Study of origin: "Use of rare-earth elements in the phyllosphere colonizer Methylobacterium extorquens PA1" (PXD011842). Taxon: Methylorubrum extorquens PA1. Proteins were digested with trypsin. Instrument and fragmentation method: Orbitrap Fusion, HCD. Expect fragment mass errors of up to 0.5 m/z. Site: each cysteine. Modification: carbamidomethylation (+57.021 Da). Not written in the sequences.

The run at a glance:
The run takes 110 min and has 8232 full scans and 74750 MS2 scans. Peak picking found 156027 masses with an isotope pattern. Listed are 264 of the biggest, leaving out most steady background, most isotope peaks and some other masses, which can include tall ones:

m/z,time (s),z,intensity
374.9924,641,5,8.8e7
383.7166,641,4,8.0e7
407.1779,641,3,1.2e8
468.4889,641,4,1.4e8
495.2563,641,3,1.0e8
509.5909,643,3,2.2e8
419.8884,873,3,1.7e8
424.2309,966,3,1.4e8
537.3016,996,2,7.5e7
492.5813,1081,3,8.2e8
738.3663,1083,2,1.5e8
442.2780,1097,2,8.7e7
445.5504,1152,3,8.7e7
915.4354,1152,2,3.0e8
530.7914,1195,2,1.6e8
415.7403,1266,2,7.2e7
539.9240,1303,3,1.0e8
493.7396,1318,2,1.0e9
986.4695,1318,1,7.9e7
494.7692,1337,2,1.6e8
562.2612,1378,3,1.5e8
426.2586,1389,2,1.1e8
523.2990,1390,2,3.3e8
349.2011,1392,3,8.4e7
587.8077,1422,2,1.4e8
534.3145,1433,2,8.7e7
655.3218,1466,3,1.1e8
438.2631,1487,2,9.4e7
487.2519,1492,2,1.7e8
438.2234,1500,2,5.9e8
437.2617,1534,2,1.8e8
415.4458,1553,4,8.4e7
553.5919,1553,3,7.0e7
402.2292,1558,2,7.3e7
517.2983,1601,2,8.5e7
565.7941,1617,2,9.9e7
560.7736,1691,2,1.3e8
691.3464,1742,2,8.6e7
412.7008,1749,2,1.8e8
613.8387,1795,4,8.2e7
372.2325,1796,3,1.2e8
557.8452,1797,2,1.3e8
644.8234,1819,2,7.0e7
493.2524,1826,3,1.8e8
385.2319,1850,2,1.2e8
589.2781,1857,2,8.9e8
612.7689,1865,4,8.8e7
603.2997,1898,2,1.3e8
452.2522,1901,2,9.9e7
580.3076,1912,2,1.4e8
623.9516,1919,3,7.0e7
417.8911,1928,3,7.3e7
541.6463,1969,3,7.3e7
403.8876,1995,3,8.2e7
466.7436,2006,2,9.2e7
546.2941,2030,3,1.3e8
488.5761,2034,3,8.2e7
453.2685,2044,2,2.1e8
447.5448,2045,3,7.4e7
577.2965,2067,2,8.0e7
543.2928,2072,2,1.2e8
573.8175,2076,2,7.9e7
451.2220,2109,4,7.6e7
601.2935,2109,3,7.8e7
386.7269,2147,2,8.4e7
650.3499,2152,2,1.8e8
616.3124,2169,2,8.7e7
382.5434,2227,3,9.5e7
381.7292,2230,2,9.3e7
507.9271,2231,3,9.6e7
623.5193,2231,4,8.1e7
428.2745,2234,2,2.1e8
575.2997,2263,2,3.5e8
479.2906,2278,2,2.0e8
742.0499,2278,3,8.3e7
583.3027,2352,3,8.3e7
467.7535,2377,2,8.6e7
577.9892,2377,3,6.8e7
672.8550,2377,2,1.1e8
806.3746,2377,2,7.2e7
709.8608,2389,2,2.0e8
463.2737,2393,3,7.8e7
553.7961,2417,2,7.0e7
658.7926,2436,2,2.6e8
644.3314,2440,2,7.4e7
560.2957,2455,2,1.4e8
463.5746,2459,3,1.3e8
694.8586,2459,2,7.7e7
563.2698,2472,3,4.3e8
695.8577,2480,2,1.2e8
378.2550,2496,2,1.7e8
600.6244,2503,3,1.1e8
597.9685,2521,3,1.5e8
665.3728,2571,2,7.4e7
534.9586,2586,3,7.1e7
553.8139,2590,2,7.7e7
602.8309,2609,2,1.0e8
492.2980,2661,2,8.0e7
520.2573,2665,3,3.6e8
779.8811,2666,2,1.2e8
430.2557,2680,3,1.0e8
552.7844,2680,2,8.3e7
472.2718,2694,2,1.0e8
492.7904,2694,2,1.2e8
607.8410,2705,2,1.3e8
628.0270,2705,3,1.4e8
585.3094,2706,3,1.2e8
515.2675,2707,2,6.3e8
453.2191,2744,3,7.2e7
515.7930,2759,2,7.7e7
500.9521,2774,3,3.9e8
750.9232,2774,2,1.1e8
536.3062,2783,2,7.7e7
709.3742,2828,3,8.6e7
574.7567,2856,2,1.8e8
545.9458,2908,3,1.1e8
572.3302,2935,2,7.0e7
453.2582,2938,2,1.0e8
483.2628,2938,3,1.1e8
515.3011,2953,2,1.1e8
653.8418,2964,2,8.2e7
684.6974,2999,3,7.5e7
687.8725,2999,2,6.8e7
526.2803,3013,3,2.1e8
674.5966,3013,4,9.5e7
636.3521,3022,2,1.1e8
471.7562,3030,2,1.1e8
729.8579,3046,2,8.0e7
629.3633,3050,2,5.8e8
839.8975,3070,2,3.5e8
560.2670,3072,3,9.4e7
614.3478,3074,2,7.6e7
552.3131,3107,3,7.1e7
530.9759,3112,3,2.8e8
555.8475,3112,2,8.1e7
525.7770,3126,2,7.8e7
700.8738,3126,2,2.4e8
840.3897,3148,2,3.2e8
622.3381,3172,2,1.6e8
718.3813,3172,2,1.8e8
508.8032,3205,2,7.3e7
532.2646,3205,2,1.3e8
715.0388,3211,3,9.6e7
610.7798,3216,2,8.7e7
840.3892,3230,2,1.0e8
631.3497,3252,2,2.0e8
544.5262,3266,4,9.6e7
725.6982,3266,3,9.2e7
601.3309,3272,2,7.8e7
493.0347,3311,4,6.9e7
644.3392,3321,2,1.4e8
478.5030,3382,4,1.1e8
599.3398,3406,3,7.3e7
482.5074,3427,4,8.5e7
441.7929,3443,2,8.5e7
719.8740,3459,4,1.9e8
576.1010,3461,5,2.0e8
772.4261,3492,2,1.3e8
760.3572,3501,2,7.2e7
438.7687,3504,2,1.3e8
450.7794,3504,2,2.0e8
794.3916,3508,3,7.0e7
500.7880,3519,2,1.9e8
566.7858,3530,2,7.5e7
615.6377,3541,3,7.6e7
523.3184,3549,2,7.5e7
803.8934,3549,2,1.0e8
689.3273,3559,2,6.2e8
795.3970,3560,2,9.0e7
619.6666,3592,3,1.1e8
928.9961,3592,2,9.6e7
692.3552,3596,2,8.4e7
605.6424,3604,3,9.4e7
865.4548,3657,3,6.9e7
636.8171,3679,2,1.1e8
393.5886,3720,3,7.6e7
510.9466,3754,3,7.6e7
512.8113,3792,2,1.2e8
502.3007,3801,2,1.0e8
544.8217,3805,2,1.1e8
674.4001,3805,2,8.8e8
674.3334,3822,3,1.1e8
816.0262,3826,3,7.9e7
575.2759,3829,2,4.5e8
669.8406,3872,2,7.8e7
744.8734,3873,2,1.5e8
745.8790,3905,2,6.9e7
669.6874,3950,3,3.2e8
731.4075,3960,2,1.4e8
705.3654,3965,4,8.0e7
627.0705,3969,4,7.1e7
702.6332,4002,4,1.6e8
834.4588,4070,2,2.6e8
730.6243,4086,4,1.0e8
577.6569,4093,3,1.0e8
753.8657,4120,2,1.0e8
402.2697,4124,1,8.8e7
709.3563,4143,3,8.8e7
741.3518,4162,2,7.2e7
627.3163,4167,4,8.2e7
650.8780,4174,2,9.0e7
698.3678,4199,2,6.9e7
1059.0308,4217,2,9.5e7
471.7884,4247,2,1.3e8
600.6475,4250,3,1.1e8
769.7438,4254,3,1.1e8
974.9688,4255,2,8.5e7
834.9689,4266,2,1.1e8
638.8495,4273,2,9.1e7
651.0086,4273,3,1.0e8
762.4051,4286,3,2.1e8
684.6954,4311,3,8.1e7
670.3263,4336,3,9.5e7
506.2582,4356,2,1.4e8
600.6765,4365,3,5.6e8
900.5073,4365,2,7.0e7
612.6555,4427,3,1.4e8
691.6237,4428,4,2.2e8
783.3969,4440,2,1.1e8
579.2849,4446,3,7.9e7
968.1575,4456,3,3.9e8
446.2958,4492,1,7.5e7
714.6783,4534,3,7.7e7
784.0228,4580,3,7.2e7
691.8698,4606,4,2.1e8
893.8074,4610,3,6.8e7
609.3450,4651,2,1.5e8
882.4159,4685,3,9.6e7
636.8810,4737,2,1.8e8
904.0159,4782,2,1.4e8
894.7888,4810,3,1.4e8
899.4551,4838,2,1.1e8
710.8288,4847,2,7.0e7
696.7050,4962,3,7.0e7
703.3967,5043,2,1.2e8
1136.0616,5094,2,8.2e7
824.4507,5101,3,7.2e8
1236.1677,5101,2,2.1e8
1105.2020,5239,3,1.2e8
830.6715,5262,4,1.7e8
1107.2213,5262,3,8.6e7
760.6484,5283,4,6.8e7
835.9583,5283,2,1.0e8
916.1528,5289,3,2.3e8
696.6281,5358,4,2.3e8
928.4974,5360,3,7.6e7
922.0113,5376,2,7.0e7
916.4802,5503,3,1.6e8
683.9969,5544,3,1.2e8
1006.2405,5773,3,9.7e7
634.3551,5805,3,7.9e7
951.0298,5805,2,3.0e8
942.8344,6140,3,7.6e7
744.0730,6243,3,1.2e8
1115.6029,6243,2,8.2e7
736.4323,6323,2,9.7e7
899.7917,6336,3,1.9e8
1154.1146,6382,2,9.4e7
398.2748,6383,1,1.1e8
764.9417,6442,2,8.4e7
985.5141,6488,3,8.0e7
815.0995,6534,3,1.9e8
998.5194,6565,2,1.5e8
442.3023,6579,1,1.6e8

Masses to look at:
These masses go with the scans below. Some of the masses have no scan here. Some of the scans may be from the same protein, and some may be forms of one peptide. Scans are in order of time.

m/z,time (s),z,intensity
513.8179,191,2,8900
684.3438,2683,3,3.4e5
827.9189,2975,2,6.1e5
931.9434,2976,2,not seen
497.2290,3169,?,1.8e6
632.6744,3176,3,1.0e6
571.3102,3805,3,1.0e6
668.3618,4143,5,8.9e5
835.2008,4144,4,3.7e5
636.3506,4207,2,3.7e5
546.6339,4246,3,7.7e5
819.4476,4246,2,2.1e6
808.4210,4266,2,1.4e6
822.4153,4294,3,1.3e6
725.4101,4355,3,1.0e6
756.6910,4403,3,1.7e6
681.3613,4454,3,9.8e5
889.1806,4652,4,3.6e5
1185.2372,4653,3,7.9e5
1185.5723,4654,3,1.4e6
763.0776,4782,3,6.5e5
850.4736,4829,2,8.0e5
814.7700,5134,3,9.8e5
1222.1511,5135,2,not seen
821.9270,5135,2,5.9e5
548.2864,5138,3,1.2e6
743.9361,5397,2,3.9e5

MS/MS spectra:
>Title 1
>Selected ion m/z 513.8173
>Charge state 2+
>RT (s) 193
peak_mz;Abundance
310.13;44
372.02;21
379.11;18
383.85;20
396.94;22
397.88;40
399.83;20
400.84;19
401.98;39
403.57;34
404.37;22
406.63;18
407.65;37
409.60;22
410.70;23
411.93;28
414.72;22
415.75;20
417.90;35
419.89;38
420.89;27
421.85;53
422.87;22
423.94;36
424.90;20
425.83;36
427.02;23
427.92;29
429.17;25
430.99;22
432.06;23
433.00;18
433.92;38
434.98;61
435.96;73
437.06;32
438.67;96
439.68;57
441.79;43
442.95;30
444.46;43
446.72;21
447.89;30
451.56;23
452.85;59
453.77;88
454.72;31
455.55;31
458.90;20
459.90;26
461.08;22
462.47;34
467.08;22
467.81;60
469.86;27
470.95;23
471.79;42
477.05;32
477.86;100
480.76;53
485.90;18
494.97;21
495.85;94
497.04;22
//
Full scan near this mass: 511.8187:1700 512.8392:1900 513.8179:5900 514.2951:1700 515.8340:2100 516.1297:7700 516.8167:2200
Match: no confident match

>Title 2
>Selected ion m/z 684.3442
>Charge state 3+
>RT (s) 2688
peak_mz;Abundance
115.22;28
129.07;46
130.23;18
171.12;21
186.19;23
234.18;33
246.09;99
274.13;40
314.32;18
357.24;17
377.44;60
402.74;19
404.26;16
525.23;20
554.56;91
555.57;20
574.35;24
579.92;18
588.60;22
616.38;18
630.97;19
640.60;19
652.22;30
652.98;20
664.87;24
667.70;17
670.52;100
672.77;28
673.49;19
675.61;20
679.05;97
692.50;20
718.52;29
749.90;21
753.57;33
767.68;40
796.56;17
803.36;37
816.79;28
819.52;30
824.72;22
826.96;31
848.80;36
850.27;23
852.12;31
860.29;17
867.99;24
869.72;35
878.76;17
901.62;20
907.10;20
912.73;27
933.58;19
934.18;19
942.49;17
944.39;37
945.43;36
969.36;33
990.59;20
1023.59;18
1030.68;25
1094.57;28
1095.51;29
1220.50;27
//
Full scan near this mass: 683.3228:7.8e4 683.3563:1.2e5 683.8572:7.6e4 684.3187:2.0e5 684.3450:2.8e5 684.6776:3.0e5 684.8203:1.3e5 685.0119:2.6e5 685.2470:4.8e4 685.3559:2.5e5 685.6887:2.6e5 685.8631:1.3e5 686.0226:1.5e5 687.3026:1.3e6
Match: (carb)-AAEDNERDPASVHLVAVSK
Confidence: 75%
Next best: something else (prob. 25%)
Protein: Pyridoxal phosphate homeostasis protein (KEC54_09070, A0AAX3WN76, Methylorubrum extorquens), if the peptide is right
Peak annotations:
234.18 y2
404.26 y4
616.38 y6
753.57 y7
377.44 y7²⁺
554.56 y11²⁺
579.92 y16³⁺
933.58 y17²⁺
969.36 y18²⁺
115.22 b1
186.19 b2
944.39 b8
718.52 b13²⁺
824.72 b15²⁺
129.07 y1-H2O
860.29 b16²⁺ or y16-H2O²⁺

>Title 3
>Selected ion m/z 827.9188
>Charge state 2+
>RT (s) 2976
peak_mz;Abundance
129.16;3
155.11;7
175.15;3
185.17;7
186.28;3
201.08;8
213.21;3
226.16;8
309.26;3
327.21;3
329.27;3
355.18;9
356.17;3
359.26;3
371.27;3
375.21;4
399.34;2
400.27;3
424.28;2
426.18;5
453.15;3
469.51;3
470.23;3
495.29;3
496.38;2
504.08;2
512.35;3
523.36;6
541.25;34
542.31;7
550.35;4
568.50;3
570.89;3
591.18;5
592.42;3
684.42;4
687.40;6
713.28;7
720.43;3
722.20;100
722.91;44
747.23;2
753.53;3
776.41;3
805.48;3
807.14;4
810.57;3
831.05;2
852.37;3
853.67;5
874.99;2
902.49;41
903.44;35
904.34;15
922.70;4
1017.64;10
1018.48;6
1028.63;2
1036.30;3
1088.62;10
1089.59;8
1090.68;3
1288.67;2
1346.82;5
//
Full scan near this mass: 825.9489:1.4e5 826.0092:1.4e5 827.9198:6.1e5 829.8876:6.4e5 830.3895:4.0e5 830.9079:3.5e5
Match: LVPGAEADPTLSEAER
Confidence: 99%
Next best: none
Protein: DNA polymerase III subunit gamma/tau (dnaX, A0AAX3WK65, Methylorubrum extorquens)
Peak annotations:
175.15 y1
375.21 y3
591.18 y5
805.48 y7
902.49 y8
1017.64 y9
1088.62 y10
1288.67 y12
722.20 y14²⁺
213.21 b2
753.53 b8
687.40 y6-NH3
185.17 a2
1018.48 y9 iso1
1089.59 y10 iso1

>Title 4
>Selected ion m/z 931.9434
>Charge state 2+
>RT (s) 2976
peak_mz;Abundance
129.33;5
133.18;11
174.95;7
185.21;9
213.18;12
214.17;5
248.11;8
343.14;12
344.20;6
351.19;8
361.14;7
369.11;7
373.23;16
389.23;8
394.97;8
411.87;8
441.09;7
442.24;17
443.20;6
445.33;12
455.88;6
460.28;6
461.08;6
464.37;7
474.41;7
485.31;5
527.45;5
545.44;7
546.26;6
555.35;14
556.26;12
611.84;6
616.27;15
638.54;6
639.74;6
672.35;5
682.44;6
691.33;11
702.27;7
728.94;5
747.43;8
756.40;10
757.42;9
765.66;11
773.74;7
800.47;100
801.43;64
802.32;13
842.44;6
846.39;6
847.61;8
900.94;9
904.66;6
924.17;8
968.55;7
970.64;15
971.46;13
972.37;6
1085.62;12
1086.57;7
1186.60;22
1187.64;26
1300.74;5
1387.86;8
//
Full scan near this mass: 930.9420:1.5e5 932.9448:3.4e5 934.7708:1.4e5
Match: no reliable match

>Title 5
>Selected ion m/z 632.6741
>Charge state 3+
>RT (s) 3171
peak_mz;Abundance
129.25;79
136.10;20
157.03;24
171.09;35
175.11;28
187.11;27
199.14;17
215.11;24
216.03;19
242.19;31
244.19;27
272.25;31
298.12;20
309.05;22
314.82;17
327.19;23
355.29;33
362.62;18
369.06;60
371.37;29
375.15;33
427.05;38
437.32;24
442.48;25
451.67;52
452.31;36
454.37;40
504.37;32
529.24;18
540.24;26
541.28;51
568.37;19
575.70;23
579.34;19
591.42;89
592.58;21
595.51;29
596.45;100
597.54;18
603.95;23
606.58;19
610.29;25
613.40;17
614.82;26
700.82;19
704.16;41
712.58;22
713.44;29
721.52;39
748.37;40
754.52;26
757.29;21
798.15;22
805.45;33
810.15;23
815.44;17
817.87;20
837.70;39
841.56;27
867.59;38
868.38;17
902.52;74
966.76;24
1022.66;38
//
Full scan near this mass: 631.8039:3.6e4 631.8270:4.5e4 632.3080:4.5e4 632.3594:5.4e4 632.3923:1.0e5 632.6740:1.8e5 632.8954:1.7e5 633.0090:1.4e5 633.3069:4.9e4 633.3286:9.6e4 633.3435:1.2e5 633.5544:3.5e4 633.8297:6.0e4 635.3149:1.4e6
Compared with scan 3, this peptide measures about 241.18 Da heavier. Shared peaks include that scan's y1, y3, y7 and y8. Moved by the same mass: that scan's b2 to 454.37 (b4 here).
Match: LKLVPGAEADPTLSEAER
Confidence: 99%
Next best: none
Protein: DNA polymerase III subunit gamma/tau (dnaX, A0AAX3WK65, Methylorubrum extorquens)
Peak annotations:
175.11 y1
375.15 y3
504.37 y4
805.45 y7
902.52 y8
242.19 b2
355.29 b3
454.37 b4
437.32 b4-NH3
591.42 y5 or b6-NH3

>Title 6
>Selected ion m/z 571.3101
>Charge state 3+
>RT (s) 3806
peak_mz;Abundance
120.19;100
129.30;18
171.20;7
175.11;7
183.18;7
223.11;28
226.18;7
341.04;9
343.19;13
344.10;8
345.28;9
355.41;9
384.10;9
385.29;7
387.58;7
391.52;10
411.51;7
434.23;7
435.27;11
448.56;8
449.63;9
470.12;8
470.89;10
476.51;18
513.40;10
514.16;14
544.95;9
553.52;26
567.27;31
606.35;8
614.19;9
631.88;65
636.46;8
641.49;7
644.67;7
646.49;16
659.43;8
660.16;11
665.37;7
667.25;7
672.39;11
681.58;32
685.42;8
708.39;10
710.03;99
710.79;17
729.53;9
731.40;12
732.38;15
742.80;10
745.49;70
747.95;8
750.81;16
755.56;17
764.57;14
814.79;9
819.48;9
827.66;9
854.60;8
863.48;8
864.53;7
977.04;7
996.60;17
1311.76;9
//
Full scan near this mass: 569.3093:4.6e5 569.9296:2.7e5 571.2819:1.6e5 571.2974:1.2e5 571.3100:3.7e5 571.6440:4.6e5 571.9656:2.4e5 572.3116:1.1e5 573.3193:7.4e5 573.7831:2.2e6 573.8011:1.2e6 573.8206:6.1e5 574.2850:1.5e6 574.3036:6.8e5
Match: not identified

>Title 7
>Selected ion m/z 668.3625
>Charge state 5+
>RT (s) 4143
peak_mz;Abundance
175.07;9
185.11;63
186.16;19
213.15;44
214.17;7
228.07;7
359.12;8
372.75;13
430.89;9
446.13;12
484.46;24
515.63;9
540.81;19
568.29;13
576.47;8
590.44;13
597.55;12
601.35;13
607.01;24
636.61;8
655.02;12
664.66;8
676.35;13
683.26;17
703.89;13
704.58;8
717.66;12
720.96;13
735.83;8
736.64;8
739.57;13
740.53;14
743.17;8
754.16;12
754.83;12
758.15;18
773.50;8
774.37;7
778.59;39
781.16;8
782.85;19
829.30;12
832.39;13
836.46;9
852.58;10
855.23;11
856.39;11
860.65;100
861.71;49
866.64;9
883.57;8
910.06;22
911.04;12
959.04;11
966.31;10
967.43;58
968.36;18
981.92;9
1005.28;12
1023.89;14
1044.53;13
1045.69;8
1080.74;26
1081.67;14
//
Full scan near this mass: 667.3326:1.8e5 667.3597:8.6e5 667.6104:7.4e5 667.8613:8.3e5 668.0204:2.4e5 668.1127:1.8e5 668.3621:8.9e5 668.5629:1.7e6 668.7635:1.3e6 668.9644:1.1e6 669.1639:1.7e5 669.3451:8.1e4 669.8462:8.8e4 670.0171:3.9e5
Match: IVLDVERPTVGLLNVGTEEMKGNEAVKEAAR
Confidence: 99%
Next best: none
Protein: Phosphate acyltransferase (plsX, A0A2N9AT42, Methylorubrum extorquens)
Peak annotations:
832.39 y15²⁺
860.65 y16²⁺
910.06 y17²⁺
967.43 y18²⁺
1005.28 y28³⁺
213.15 b2
703.89 b13²⁺
1023.89 b9 or y19²⁺

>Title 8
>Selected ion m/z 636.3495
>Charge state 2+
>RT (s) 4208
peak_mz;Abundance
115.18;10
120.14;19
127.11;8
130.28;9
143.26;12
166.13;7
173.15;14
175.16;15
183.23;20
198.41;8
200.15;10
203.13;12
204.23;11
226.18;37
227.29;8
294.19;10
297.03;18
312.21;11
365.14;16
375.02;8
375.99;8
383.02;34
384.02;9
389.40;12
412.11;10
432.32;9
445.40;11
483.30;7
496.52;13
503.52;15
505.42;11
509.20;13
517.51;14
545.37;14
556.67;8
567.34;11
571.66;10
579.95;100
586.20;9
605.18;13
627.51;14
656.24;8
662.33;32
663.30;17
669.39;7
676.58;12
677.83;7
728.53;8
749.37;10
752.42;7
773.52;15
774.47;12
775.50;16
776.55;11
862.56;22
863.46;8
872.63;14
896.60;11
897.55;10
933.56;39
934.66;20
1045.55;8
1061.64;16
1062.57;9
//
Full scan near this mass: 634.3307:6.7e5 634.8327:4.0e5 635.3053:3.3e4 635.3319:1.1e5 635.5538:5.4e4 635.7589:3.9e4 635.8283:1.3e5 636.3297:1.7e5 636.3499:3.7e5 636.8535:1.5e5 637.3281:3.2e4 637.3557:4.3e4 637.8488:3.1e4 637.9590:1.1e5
Match: IPQAWMLTGVR
Confidence: 98%
Next best: none
Protein: DNA polymerase III subunit gamma/tau (dnaX, A0AAX3WK65, Methylorubrum extorquens)
Peak annotations:
175.16 y1
432.32 y4
545.37 y5
862.56 y7
933.56 y8
1061.64 y9
579.95 y10²⁺
183.23 a2
627.51 p-H2O²⁺
863.46 y7 iso1
934.66 y8 iso1
1062.57 y9 iso1

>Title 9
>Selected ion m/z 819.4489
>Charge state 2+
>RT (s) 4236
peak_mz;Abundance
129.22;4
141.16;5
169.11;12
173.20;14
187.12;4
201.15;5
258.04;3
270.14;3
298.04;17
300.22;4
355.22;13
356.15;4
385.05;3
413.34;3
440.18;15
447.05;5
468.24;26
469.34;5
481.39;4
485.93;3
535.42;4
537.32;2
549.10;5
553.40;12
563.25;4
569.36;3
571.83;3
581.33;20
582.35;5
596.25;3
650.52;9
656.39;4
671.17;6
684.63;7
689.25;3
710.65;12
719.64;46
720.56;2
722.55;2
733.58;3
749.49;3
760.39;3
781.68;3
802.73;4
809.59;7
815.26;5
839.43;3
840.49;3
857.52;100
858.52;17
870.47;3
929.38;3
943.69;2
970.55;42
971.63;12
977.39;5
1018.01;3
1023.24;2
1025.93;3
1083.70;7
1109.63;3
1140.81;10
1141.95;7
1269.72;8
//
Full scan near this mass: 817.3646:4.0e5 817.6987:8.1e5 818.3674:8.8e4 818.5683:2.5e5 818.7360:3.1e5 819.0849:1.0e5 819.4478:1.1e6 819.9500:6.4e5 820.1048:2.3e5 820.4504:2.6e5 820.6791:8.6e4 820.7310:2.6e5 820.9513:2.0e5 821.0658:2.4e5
Match: TVPAEGILPALESGQR
Confidence: 99%
Next best: none
Protein: Pyridoxal phosphate homeostasis protein (KEC54_09070, A0AAX3WN76, Methylorubrum extorquens)
Peak annotations:
689.25 y6
760.39 y7
857.52 y8
970.55 y9
485.93 y9²⁺
1083.70 y10
1140.81 y11
1269.72 y12
719.64 y14²⁺
201.15 b2
298.04 b3
839.43 y8-H2O
840.49 y8-NH3
710.65 y14-H2O²⁺
537.32 b6-H2O
650.52 b7-H2O
173.20 a2
270.14 a3
858.52 y8 iso1
971.63 y9 iso1
1141.95 y11 iso1

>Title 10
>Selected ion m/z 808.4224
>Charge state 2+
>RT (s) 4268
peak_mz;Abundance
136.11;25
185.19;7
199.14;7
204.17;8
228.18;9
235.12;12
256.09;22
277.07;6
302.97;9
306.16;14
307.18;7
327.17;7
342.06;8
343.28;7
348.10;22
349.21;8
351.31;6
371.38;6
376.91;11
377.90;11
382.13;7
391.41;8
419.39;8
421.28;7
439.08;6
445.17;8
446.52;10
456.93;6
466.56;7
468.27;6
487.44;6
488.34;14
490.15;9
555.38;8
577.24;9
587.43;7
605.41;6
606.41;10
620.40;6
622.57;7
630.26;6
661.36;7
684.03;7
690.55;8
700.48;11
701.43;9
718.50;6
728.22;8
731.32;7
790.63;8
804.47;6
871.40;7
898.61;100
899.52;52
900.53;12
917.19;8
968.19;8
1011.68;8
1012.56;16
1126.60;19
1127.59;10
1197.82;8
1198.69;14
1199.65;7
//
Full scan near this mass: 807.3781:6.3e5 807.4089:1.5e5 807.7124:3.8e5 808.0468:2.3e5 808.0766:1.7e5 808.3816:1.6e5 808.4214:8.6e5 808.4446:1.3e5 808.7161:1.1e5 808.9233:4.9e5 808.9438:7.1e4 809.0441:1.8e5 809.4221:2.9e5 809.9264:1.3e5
Match: LAYAADLPTPDEALR
Confidence: 99%
Next best: none
Protein: DNA polymerase III subunit gamma/tau (dnaX, A0AAX3WK65, Methylorubrum extorquens)
Peak annotations:
488.34 y4
700.48 y6
898.61 y8
1011.68 y9
1126.60 y10
1197.82 y11
185.19 b2
348.10 b3
419.39 b4
490.15 b5
605.41 b6
718.50 b7
587.43 b6-H2O
391.41 a4
577.24 a6
690.55 a7
136.11 imm(Y)
899.52 y8 iso1
1127.59 y10 iso1

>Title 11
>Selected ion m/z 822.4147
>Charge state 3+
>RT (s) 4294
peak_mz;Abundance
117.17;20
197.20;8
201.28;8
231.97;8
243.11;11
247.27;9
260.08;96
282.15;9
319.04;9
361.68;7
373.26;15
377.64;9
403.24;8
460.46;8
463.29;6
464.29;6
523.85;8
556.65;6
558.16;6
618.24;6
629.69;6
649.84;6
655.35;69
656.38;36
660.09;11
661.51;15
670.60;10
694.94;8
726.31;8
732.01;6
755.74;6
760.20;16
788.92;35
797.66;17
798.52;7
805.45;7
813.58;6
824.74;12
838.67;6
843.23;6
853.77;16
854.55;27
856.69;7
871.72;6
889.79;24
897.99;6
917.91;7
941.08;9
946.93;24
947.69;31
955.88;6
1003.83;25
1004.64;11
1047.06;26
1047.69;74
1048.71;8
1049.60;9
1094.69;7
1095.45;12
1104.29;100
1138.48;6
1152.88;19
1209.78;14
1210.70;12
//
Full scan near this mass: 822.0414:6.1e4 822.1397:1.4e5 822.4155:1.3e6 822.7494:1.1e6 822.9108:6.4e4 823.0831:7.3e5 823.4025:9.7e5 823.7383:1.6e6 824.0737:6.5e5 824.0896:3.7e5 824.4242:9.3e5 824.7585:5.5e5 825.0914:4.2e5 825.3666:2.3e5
Match: VCISLDAMGGDHGPTTVVPGAAIAR
Confidence: 99%
Next best: none
Protein: Phosphate acyltransferase (plsX, A0A2N9AT42, Methylorubrum extorquens)
Peak annotations:
655.35 y7
853.77 y9
1152.88 y12
1209.78 y13
760.20 y16²⁺
889.79 y19²⁺
946.93 y20²⁺
1003.83 y21²⁺
1047.06 y22²⁺
260.08 b2
373.26 b3
460.46 b4
856.69 b17²⁺
1094.69 y23-H2O²⁺
656.38 y7 iso1
1210.70 y13 iso1

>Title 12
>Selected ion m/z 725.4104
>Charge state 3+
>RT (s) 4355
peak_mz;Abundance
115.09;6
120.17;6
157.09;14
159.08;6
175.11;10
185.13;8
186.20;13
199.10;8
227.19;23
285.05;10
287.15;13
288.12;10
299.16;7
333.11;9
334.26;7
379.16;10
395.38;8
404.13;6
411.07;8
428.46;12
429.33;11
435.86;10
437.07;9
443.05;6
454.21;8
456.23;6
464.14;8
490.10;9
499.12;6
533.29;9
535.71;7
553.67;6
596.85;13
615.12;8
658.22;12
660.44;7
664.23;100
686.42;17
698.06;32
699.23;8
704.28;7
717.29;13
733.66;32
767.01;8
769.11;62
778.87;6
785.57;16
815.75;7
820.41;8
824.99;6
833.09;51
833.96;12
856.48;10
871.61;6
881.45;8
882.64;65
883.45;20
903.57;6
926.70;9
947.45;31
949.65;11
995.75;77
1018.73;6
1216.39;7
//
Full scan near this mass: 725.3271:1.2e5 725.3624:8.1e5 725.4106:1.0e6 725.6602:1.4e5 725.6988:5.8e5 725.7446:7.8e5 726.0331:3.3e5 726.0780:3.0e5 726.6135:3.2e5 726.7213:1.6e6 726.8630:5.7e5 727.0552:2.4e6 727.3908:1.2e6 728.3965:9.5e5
Match: ALPEVQAAPRPLAAAEMAIVR
Confidence: 99%
Next best: none
Protein: DNA polymerase III subunit gamma/tau (dnaX, A0AAX3WK65, Methylorubrum extorquens)
Peak annotations:
175.11 y1
395.38 y7²⁺
698.06 y13²⁺
733.66 y14²⁺
769.11 y15²⁺
833.09 y16²⁺
882.64 y17²⁺
947.45 y18²⁺
995.75 y19²⁺
664.23 y19³⁺
185.13 b2
411.07 b4
157.09 a2 or y1-H2O
658.22 b13²⁺ or y19-H2O³⁺

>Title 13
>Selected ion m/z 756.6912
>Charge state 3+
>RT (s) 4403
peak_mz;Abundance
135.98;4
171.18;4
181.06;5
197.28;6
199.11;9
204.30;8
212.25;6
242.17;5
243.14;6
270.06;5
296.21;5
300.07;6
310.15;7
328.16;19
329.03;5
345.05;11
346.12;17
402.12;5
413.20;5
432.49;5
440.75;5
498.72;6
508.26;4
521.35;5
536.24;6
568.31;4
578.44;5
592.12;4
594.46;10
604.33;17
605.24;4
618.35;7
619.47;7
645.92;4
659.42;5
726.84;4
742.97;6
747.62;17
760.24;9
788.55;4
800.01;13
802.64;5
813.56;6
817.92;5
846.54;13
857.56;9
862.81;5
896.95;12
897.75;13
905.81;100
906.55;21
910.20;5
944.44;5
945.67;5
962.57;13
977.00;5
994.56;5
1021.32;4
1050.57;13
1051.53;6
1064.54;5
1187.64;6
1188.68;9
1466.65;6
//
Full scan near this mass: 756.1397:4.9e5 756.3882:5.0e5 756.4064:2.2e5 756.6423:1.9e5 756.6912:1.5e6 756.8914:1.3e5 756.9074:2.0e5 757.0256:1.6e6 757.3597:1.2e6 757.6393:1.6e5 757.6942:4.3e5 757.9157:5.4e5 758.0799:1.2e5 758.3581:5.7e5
Match: ESELPNFTYHGFVEGTDLGR
Confidence: 99%
Next best: none
Protein: Phosphate acyltransferase (plsX, A0A2N9AT42, Methylorubrum extorquens)
Peak annotations:
345.05 y3
618.35 y6
747.62 y7
846.54 y8
1050.57 y10
1187.64 y11
594.46 y11²⁺
800.01 y14²⁺
905.81 y16²⁺
604.33 y16³⁺
346.12 b3
199.11 b2-H2O
1064.54 b9-NH3
328.16 b3-H2O or y3-NH3
135.98 imm(Y)
1051.53 y10 iso1

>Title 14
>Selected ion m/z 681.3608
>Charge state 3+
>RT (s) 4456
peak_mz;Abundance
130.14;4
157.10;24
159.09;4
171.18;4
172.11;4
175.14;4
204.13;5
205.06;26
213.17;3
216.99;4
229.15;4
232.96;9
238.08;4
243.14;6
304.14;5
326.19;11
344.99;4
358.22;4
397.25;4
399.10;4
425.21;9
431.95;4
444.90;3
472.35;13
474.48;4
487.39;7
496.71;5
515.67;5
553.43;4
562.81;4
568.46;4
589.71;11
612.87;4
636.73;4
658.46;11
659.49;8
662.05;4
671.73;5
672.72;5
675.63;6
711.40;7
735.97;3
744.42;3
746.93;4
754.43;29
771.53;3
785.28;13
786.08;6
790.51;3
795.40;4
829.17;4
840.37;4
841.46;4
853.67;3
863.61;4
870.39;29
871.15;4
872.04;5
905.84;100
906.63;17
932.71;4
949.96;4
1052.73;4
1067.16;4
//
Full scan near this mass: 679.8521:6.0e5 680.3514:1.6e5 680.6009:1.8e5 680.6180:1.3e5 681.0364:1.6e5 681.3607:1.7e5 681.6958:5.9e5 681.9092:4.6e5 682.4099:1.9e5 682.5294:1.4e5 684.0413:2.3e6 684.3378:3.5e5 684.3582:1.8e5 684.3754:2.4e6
Match: TMAGIERPAIACLWPTVR
Confidence: 90%
Next best: none
Protein: Phosphate acyltransferase (plsX, A0A2N9AT42, Methylorubrum extorquens)
Peak annotations:
175.14 y1
472.35 y4
658.46 y5
771.53 y6
785.28 y13²⁺
841.46 y14²⁺
870.39 y15²⁺
905.84 y16²⁺
232.96 b2
304.14 b3
157.10 y1-H2O
754.43 y6-NH3
205.06 a2
159.09 imm(W)

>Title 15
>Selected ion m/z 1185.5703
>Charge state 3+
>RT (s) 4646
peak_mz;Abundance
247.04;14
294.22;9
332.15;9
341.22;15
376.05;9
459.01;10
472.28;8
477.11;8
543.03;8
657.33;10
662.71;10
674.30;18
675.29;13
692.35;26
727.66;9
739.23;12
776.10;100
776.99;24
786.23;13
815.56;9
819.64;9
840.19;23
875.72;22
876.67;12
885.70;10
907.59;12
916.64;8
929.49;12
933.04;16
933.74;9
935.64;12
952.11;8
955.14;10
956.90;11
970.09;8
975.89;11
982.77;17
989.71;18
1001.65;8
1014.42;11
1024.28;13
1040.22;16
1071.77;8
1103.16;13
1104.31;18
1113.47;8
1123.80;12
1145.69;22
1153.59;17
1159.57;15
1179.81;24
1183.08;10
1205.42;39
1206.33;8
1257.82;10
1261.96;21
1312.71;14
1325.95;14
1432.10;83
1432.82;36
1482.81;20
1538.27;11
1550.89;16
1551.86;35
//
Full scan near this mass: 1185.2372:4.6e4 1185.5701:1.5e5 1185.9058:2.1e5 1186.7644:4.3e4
Match: MDESQTPDQISDQTLDAKPPVGEADVAAGLAEVR with an M+1 precursor
Confidence: 65%
Next best: MDESQTPDQISDQ(deam)TLDAKPPVGEADVAAGLAEVR (prob. 20%); something else (prob. 15%)
Protein: Pyridoxal phosphate homeostasis protein (KEC54_09070, A0AAX3WN76, Methylorubrum extorquens)
Peak annotations for the first candidate:
294.22 y5²⁺
885.70 y9
1071.77 y11
1257.82 y13
727.66 y15²⁺
1550.89 y16
776.10 y16²⁺
840.19 y17²⁺
875.72 y18²⁺
933.04 y19²⁺
989.71 y20²⁺
1040.22 y21²⁺
1104.31 y22²⁺
1205.42 y24²⁺
1261.96 y25²⁺
1325.95 y26²⁺
1432.10 y28²⁺
955.14 y28³⁺
247.04 b2
376.05 b3
692.35 b6
1145.69 b10
1014.42 b9-H2O
929.49 b17-H2O²⁺
674.30 b6-H2O or b12²⁺

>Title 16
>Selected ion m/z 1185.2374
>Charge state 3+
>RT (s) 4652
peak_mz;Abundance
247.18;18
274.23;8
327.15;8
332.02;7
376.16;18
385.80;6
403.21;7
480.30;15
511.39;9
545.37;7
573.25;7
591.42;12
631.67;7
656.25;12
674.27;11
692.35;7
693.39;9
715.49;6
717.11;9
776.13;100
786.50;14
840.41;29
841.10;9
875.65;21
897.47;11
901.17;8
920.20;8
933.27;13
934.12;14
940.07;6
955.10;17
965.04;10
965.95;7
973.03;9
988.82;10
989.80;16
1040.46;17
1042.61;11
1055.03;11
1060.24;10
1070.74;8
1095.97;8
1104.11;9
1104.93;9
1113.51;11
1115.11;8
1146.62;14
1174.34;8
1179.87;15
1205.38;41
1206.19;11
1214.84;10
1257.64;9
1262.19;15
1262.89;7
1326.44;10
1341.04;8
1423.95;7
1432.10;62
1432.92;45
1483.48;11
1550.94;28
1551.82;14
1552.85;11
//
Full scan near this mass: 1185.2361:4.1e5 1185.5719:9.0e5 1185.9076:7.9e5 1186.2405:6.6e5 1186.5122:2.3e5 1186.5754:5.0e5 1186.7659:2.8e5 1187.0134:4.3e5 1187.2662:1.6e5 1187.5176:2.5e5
Match: MDESQTPDQISDQTLDAKPPVGEADVAAGLAEVR
Confidence: 99%
Next best: none
Protein: Pyridoxal phosphate homeostasis protein (KEC54_09070, A0AAX3WN76, Methylorubrum extorquens)
Peak annotations:
274.23 y2
403.21 y3
715.49 y7
786.50 y8
1257.64 y13
1550.94 y16
776.13 y16²⁺
840.41 y17²⁺
875.65 y18²⁺
933.27 y19²⁺
989.80 y20²⁺
1040.46 y21²⁺
1104.11 y22²⁺
1205.38 y24²⁺
1432.10 y28²⁺
955.10 y28³⁺
988.82 y29³⁺
1060.24 y31³⁺
247.18 b2
376.16 b3
591.42 b5
692.35 b6
573.25 b5-H2O
674.27 b6-H2O or b12²⁺
1551.82 y16 iso1

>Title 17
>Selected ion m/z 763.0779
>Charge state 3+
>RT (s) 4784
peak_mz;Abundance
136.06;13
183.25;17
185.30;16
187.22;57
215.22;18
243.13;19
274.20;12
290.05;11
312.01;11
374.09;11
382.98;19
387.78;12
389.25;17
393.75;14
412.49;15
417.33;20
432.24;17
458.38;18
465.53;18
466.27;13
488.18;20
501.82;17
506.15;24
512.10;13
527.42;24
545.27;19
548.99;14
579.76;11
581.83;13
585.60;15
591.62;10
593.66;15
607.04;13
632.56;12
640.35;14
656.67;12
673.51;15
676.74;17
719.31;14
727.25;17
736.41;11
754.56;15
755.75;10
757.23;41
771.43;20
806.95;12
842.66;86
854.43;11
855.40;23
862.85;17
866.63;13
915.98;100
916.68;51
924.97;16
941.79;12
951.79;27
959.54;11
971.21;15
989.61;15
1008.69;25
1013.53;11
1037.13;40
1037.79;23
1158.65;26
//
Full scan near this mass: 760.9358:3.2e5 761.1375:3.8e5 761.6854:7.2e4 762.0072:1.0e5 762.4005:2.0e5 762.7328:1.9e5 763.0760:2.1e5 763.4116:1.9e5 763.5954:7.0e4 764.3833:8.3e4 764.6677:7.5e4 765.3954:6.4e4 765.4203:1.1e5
Against scan 8, the neutral mass is about 1015.53 Da heavier. Recurring here: that scan's y4, y5 and y10²⁺.
Match: TLGNAFAANRIPQAWMLTGVR
Confidence: 99%
Next best: none
Protein: DNA polymerase III subunit gamma/tau (dnaX, A0AAX3WK65, Methylorubrum extorquens)
Peak annotations:
274.20 y2
432.24 y4
545.27 y5
1158.65 y10
579.76 y10²⁺
771.43 y13²⁺
842.66 y15²⁺
915.98 y16²⁺
951.79 y17²⁺
1008.69 y18²⁺
1037.13 y19²⁺
215.22 b2
527.42 y5-H2O
187.22 a2
757.23 p-H2O³⁺

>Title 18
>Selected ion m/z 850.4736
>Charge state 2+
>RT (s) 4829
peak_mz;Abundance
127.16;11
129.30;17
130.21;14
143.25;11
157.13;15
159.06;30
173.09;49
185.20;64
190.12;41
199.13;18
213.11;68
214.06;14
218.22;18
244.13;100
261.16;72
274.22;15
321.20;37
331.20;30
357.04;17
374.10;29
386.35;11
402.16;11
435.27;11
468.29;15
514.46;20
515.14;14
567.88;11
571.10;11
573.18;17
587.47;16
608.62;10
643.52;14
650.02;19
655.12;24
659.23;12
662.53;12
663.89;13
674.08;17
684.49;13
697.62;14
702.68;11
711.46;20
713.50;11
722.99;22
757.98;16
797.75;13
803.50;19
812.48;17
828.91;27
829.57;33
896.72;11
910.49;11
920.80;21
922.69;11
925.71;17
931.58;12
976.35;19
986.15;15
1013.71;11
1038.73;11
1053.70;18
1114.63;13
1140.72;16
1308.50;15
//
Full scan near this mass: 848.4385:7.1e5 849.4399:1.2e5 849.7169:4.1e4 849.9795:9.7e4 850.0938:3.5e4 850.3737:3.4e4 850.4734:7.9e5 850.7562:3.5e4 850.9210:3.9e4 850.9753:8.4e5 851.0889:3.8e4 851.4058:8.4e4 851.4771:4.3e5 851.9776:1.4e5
Match: no peptide assigned

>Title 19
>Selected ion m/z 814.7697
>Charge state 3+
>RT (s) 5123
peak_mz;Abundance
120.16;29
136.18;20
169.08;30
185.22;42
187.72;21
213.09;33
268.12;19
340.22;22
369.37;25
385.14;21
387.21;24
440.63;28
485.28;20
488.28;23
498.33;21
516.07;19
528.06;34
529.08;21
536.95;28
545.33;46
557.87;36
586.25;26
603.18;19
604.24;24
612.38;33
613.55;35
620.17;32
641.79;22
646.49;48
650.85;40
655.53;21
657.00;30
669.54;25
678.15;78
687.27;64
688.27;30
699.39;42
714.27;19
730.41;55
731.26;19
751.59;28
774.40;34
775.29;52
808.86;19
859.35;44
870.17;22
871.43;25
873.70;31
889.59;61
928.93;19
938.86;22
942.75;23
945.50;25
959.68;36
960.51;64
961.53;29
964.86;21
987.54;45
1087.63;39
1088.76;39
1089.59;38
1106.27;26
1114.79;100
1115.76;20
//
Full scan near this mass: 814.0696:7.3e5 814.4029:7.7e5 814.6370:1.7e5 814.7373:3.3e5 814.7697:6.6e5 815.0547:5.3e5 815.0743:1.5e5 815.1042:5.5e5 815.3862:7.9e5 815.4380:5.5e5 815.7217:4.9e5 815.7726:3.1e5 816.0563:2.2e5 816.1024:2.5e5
Match: TIRDMLEQTPAVAAGLETGLVEK
Confidence: 99%
Next best: none
Protein: Phosphate acyltransferase (plsX, A0A2N9AT42, Methylorubrum extorquens)
Peak annotations:
488.28 y4
545.33 y5
646.49 y6
775.29 y7
945.50 y9
1087.63 y11
678.15 y14²⁺
1114.79 y21²⁺
730.41 b6
859.35 b7
987.54 b8
714.27 b13²⁺
871.43 y8-NH3
808.86 p-H2O³⁺
731.26 b6 iso1

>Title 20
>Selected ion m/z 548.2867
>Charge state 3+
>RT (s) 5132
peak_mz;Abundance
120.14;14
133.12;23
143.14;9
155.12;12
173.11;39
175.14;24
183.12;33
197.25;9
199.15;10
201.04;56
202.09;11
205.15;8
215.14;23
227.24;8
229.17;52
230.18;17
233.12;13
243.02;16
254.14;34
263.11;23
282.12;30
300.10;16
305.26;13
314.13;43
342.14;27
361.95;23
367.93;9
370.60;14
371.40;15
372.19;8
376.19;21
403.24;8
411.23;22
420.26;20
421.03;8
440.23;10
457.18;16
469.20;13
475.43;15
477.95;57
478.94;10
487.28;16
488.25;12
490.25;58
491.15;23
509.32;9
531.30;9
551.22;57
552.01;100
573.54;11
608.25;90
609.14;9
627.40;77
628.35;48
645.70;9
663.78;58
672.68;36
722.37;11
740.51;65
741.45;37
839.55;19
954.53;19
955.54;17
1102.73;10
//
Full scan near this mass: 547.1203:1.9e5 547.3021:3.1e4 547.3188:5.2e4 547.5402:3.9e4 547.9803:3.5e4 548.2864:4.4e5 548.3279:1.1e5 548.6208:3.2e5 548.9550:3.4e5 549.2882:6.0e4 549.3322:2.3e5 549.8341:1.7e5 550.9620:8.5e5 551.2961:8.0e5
Match: EAVELFDVIHSLDR
Confidence: 99%
Next best: none
Protein: Pyridoxal phosphate homeostasis protein (KEC54_09070, A0AAX3WN76, Methylorubrum extorquens)
Peak annotations:
175.14 y1
403.24 y3
490.25 y4
627.40 y5
314.13 y5²⁺
740.51 y6
839.55 y7
420.26 y7²⁺
954.53 y8
477.95 y8²⁺
551.22 y9²⁺
608.25 y10²⁺
672.68 y11²⁺
201.04 b2
300.10 b3
183.12 b2-H2O
282.12 b3-H2O
173.11 a2
411.23 b4-H2O or y7-H2O²⁺
722.37 y6-H2O or y12²⁺
120.14 imm(F)
491.15 y4 iso1
741.45 y6 iso1

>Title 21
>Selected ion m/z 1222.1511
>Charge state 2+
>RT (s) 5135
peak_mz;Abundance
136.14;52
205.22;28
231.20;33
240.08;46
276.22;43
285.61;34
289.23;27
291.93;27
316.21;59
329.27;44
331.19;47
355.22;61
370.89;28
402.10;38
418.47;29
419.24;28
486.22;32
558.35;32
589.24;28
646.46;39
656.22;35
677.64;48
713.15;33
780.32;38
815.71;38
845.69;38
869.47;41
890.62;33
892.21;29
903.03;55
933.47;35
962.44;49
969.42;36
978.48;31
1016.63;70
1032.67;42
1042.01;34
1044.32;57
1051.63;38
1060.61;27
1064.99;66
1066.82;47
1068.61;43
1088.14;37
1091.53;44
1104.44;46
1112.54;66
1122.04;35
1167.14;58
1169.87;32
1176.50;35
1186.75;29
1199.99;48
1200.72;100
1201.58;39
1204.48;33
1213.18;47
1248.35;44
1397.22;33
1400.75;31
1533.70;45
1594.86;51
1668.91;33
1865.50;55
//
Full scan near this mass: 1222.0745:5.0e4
Match: TIRDMLEQTPAVAAGLETGLVEK with an M+1 precursor
Confidence: 40%
Next best: something else (prob. 60%)
Protein: Phosphate acyltransferase (plsX, A0A2N9AT42, Methylorubrum extorquens), if the peptide is right
Peak annotations:
276.22 y2
646.46 y6
1016.63 y10
1186.75 y12
370.89 b3
486.22 b4
969.42 b8-H2O
589.24 a5
1060.61 a9

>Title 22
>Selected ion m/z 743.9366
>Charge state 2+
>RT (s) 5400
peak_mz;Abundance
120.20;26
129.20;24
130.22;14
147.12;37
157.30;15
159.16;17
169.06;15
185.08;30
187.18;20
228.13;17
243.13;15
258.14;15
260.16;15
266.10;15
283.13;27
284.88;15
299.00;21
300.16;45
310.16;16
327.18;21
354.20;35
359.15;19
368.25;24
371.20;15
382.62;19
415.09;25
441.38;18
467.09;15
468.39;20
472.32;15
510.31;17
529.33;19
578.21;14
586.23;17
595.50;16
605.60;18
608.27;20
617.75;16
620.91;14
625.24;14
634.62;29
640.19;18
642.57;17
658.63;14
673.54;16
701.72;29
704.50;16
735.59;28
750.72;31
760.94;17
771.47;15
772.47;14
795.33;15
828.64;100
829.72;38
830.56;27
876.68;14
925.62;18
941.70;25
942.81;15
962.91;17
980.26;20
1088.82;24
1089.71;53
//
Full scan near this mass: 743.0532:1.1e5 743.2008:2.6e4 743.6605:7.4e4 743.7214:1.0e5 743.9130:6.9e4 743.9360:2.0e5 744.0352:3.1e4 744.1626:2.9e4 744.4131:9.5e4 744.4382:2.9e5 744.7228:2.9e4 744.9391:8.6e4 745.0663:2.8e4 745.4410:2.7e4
Match: ANGGVFLGLEGIVIK
Confidence: 99%
Next best: none
Protein: Phosphate acyltransferase (plsX, A0A2N9AT42, Methylorubrum extorquens)
Peak annotations:
147.12 y1
260.16 y2
472.32 y4
658.63 y6
771.47 y7
828.64 y8
415.09 y8²⁺
941.70 y9
1088.82 y10
243.13 b3
300.16 b4
129.20 y1-H2O
169.06 b2-NH3
283.13 b4-NH3
371.20 a5
529.33 b6-NH3 or y5
120.20 imm(F)
829.72 y8 iso1
942.81 y9 iso1

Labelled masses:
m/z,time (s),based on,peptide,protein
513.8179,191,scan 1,no label,-
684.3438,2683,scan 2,(carb)-AAEDNERDPASVHLVAVSK (uncertain),"Pyridoxal phosphate homeostasis protein (A0AAX3WN76), if the peptide is right"
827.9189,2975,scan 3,LVPGAEADPTLSEAER,dnaX
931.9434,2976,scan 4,no label,-
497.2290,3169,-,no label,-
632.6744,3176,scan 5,LKLVPGAEADPTLSEAER,dnaX
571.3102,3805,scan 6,no label,-
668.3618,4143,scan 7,IVLDVERPTVGLLNVGTEEMKGNEAVKEAAR,plsX
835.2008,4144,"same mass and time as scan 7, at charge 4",IVLDVERPTVGLLNVGTEEMKGNEAVKEAAR,plsX
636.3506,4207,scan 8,IPQAWMLTGVR,dnaX
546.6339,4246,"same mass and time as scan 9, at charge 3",TVPAEGILPALESGQR,Pyridoxal phosphate homeostasis protein (A0AAX3WN76)
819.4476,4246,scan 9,TVPAEGILPALESGQR,Pyridoxal phosphate homeostasis protein (A0AAX3WN76)
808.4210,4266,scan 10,LAYAADLPTPDEALR,dnaX
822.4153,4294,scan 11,VCISLDAMGGDHGPTTVVPGAAIAR,plsX
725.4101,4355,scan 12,ALPEVQAAPRPLAAAEMAIVR,dnaX
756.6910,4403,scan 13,ESELPNFTYHGFVEGTDLGR,plsX
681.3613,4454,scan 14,TMAGIERPAIACLWPTVR,plsX
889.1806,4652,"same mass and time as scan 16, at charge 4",MDESQTPDQISDQTLDAKPPVGEADVAAGLAEVR,Pyridoxal phosphate homeostasis protein (A0AAX3WN76)
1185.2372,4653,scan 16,MDESQTPDQISDQTLDAKPPVGEADVAAGLAEVR,Pyridoxal phosphate homeostasis protein (A0AAX3WN76)
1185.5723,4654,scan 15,MDESQTPDQISDQTLDAKPPVGEADVAAGLAEVR with an M+1 precursor (uncertain),Pyridoxal phosphate homeostasis protein (A0AAX3WN76)
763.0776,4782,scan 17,TLGNAFAANRIPQAWMLTGVR,dnaX
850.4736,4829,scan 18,no label,-
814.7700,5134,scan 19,TIRDMLEQTPAVAAGLETGLVEK,plsX
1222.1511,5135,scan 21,TIRDMLEQTPAVAAGLETGLVEK with an M+1 precursor (only a guess),"plsX, if the peptide is right"
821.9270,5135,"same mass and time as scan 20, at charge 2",EAVELFDVIHSLDR,Pyridoxal phosphate homeostasis protein (A0AAX3WN76)
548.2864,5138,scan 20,EAVELFDVIHSLDR,Pyridoxal phosphate homeostasis protein (A0AAX3WN76)
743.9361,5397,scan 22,ANGGVFLGLEGIVIK,plsX

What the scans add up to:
- Scans 3, 5, 8, 10, 12 and 17: 6 peptides of DNA polymerase III subunit gamma/tau (dnaX, A0AAX3WK65, Methylorubrum extorquens). These scans cover residues 53-73, 327-344 and 369-404 of its 626 residues.
- Scans 7, 11, 13, 14, 19 and 22: 6 peptides of Phosphate acyltransferase (plsX, A0A2N9AT42, Methylorubrum extorquens). These scans cover residues 5-29, 122-139, 171-201, 205-224, 288-302 and 330-352 of its 352 residues. Scan 21 may belong here too.
- Scans 9, 15, 16 and 20: 3 peptides of Pyridoxal phosphate homeostasis protein (KEC54_09070, A0AAX3WN76, Methylorubrum extorquens). These scans cover residues 2-35, 60-75 and 114-127 of its 247 residues. Scan 2 may belong here too.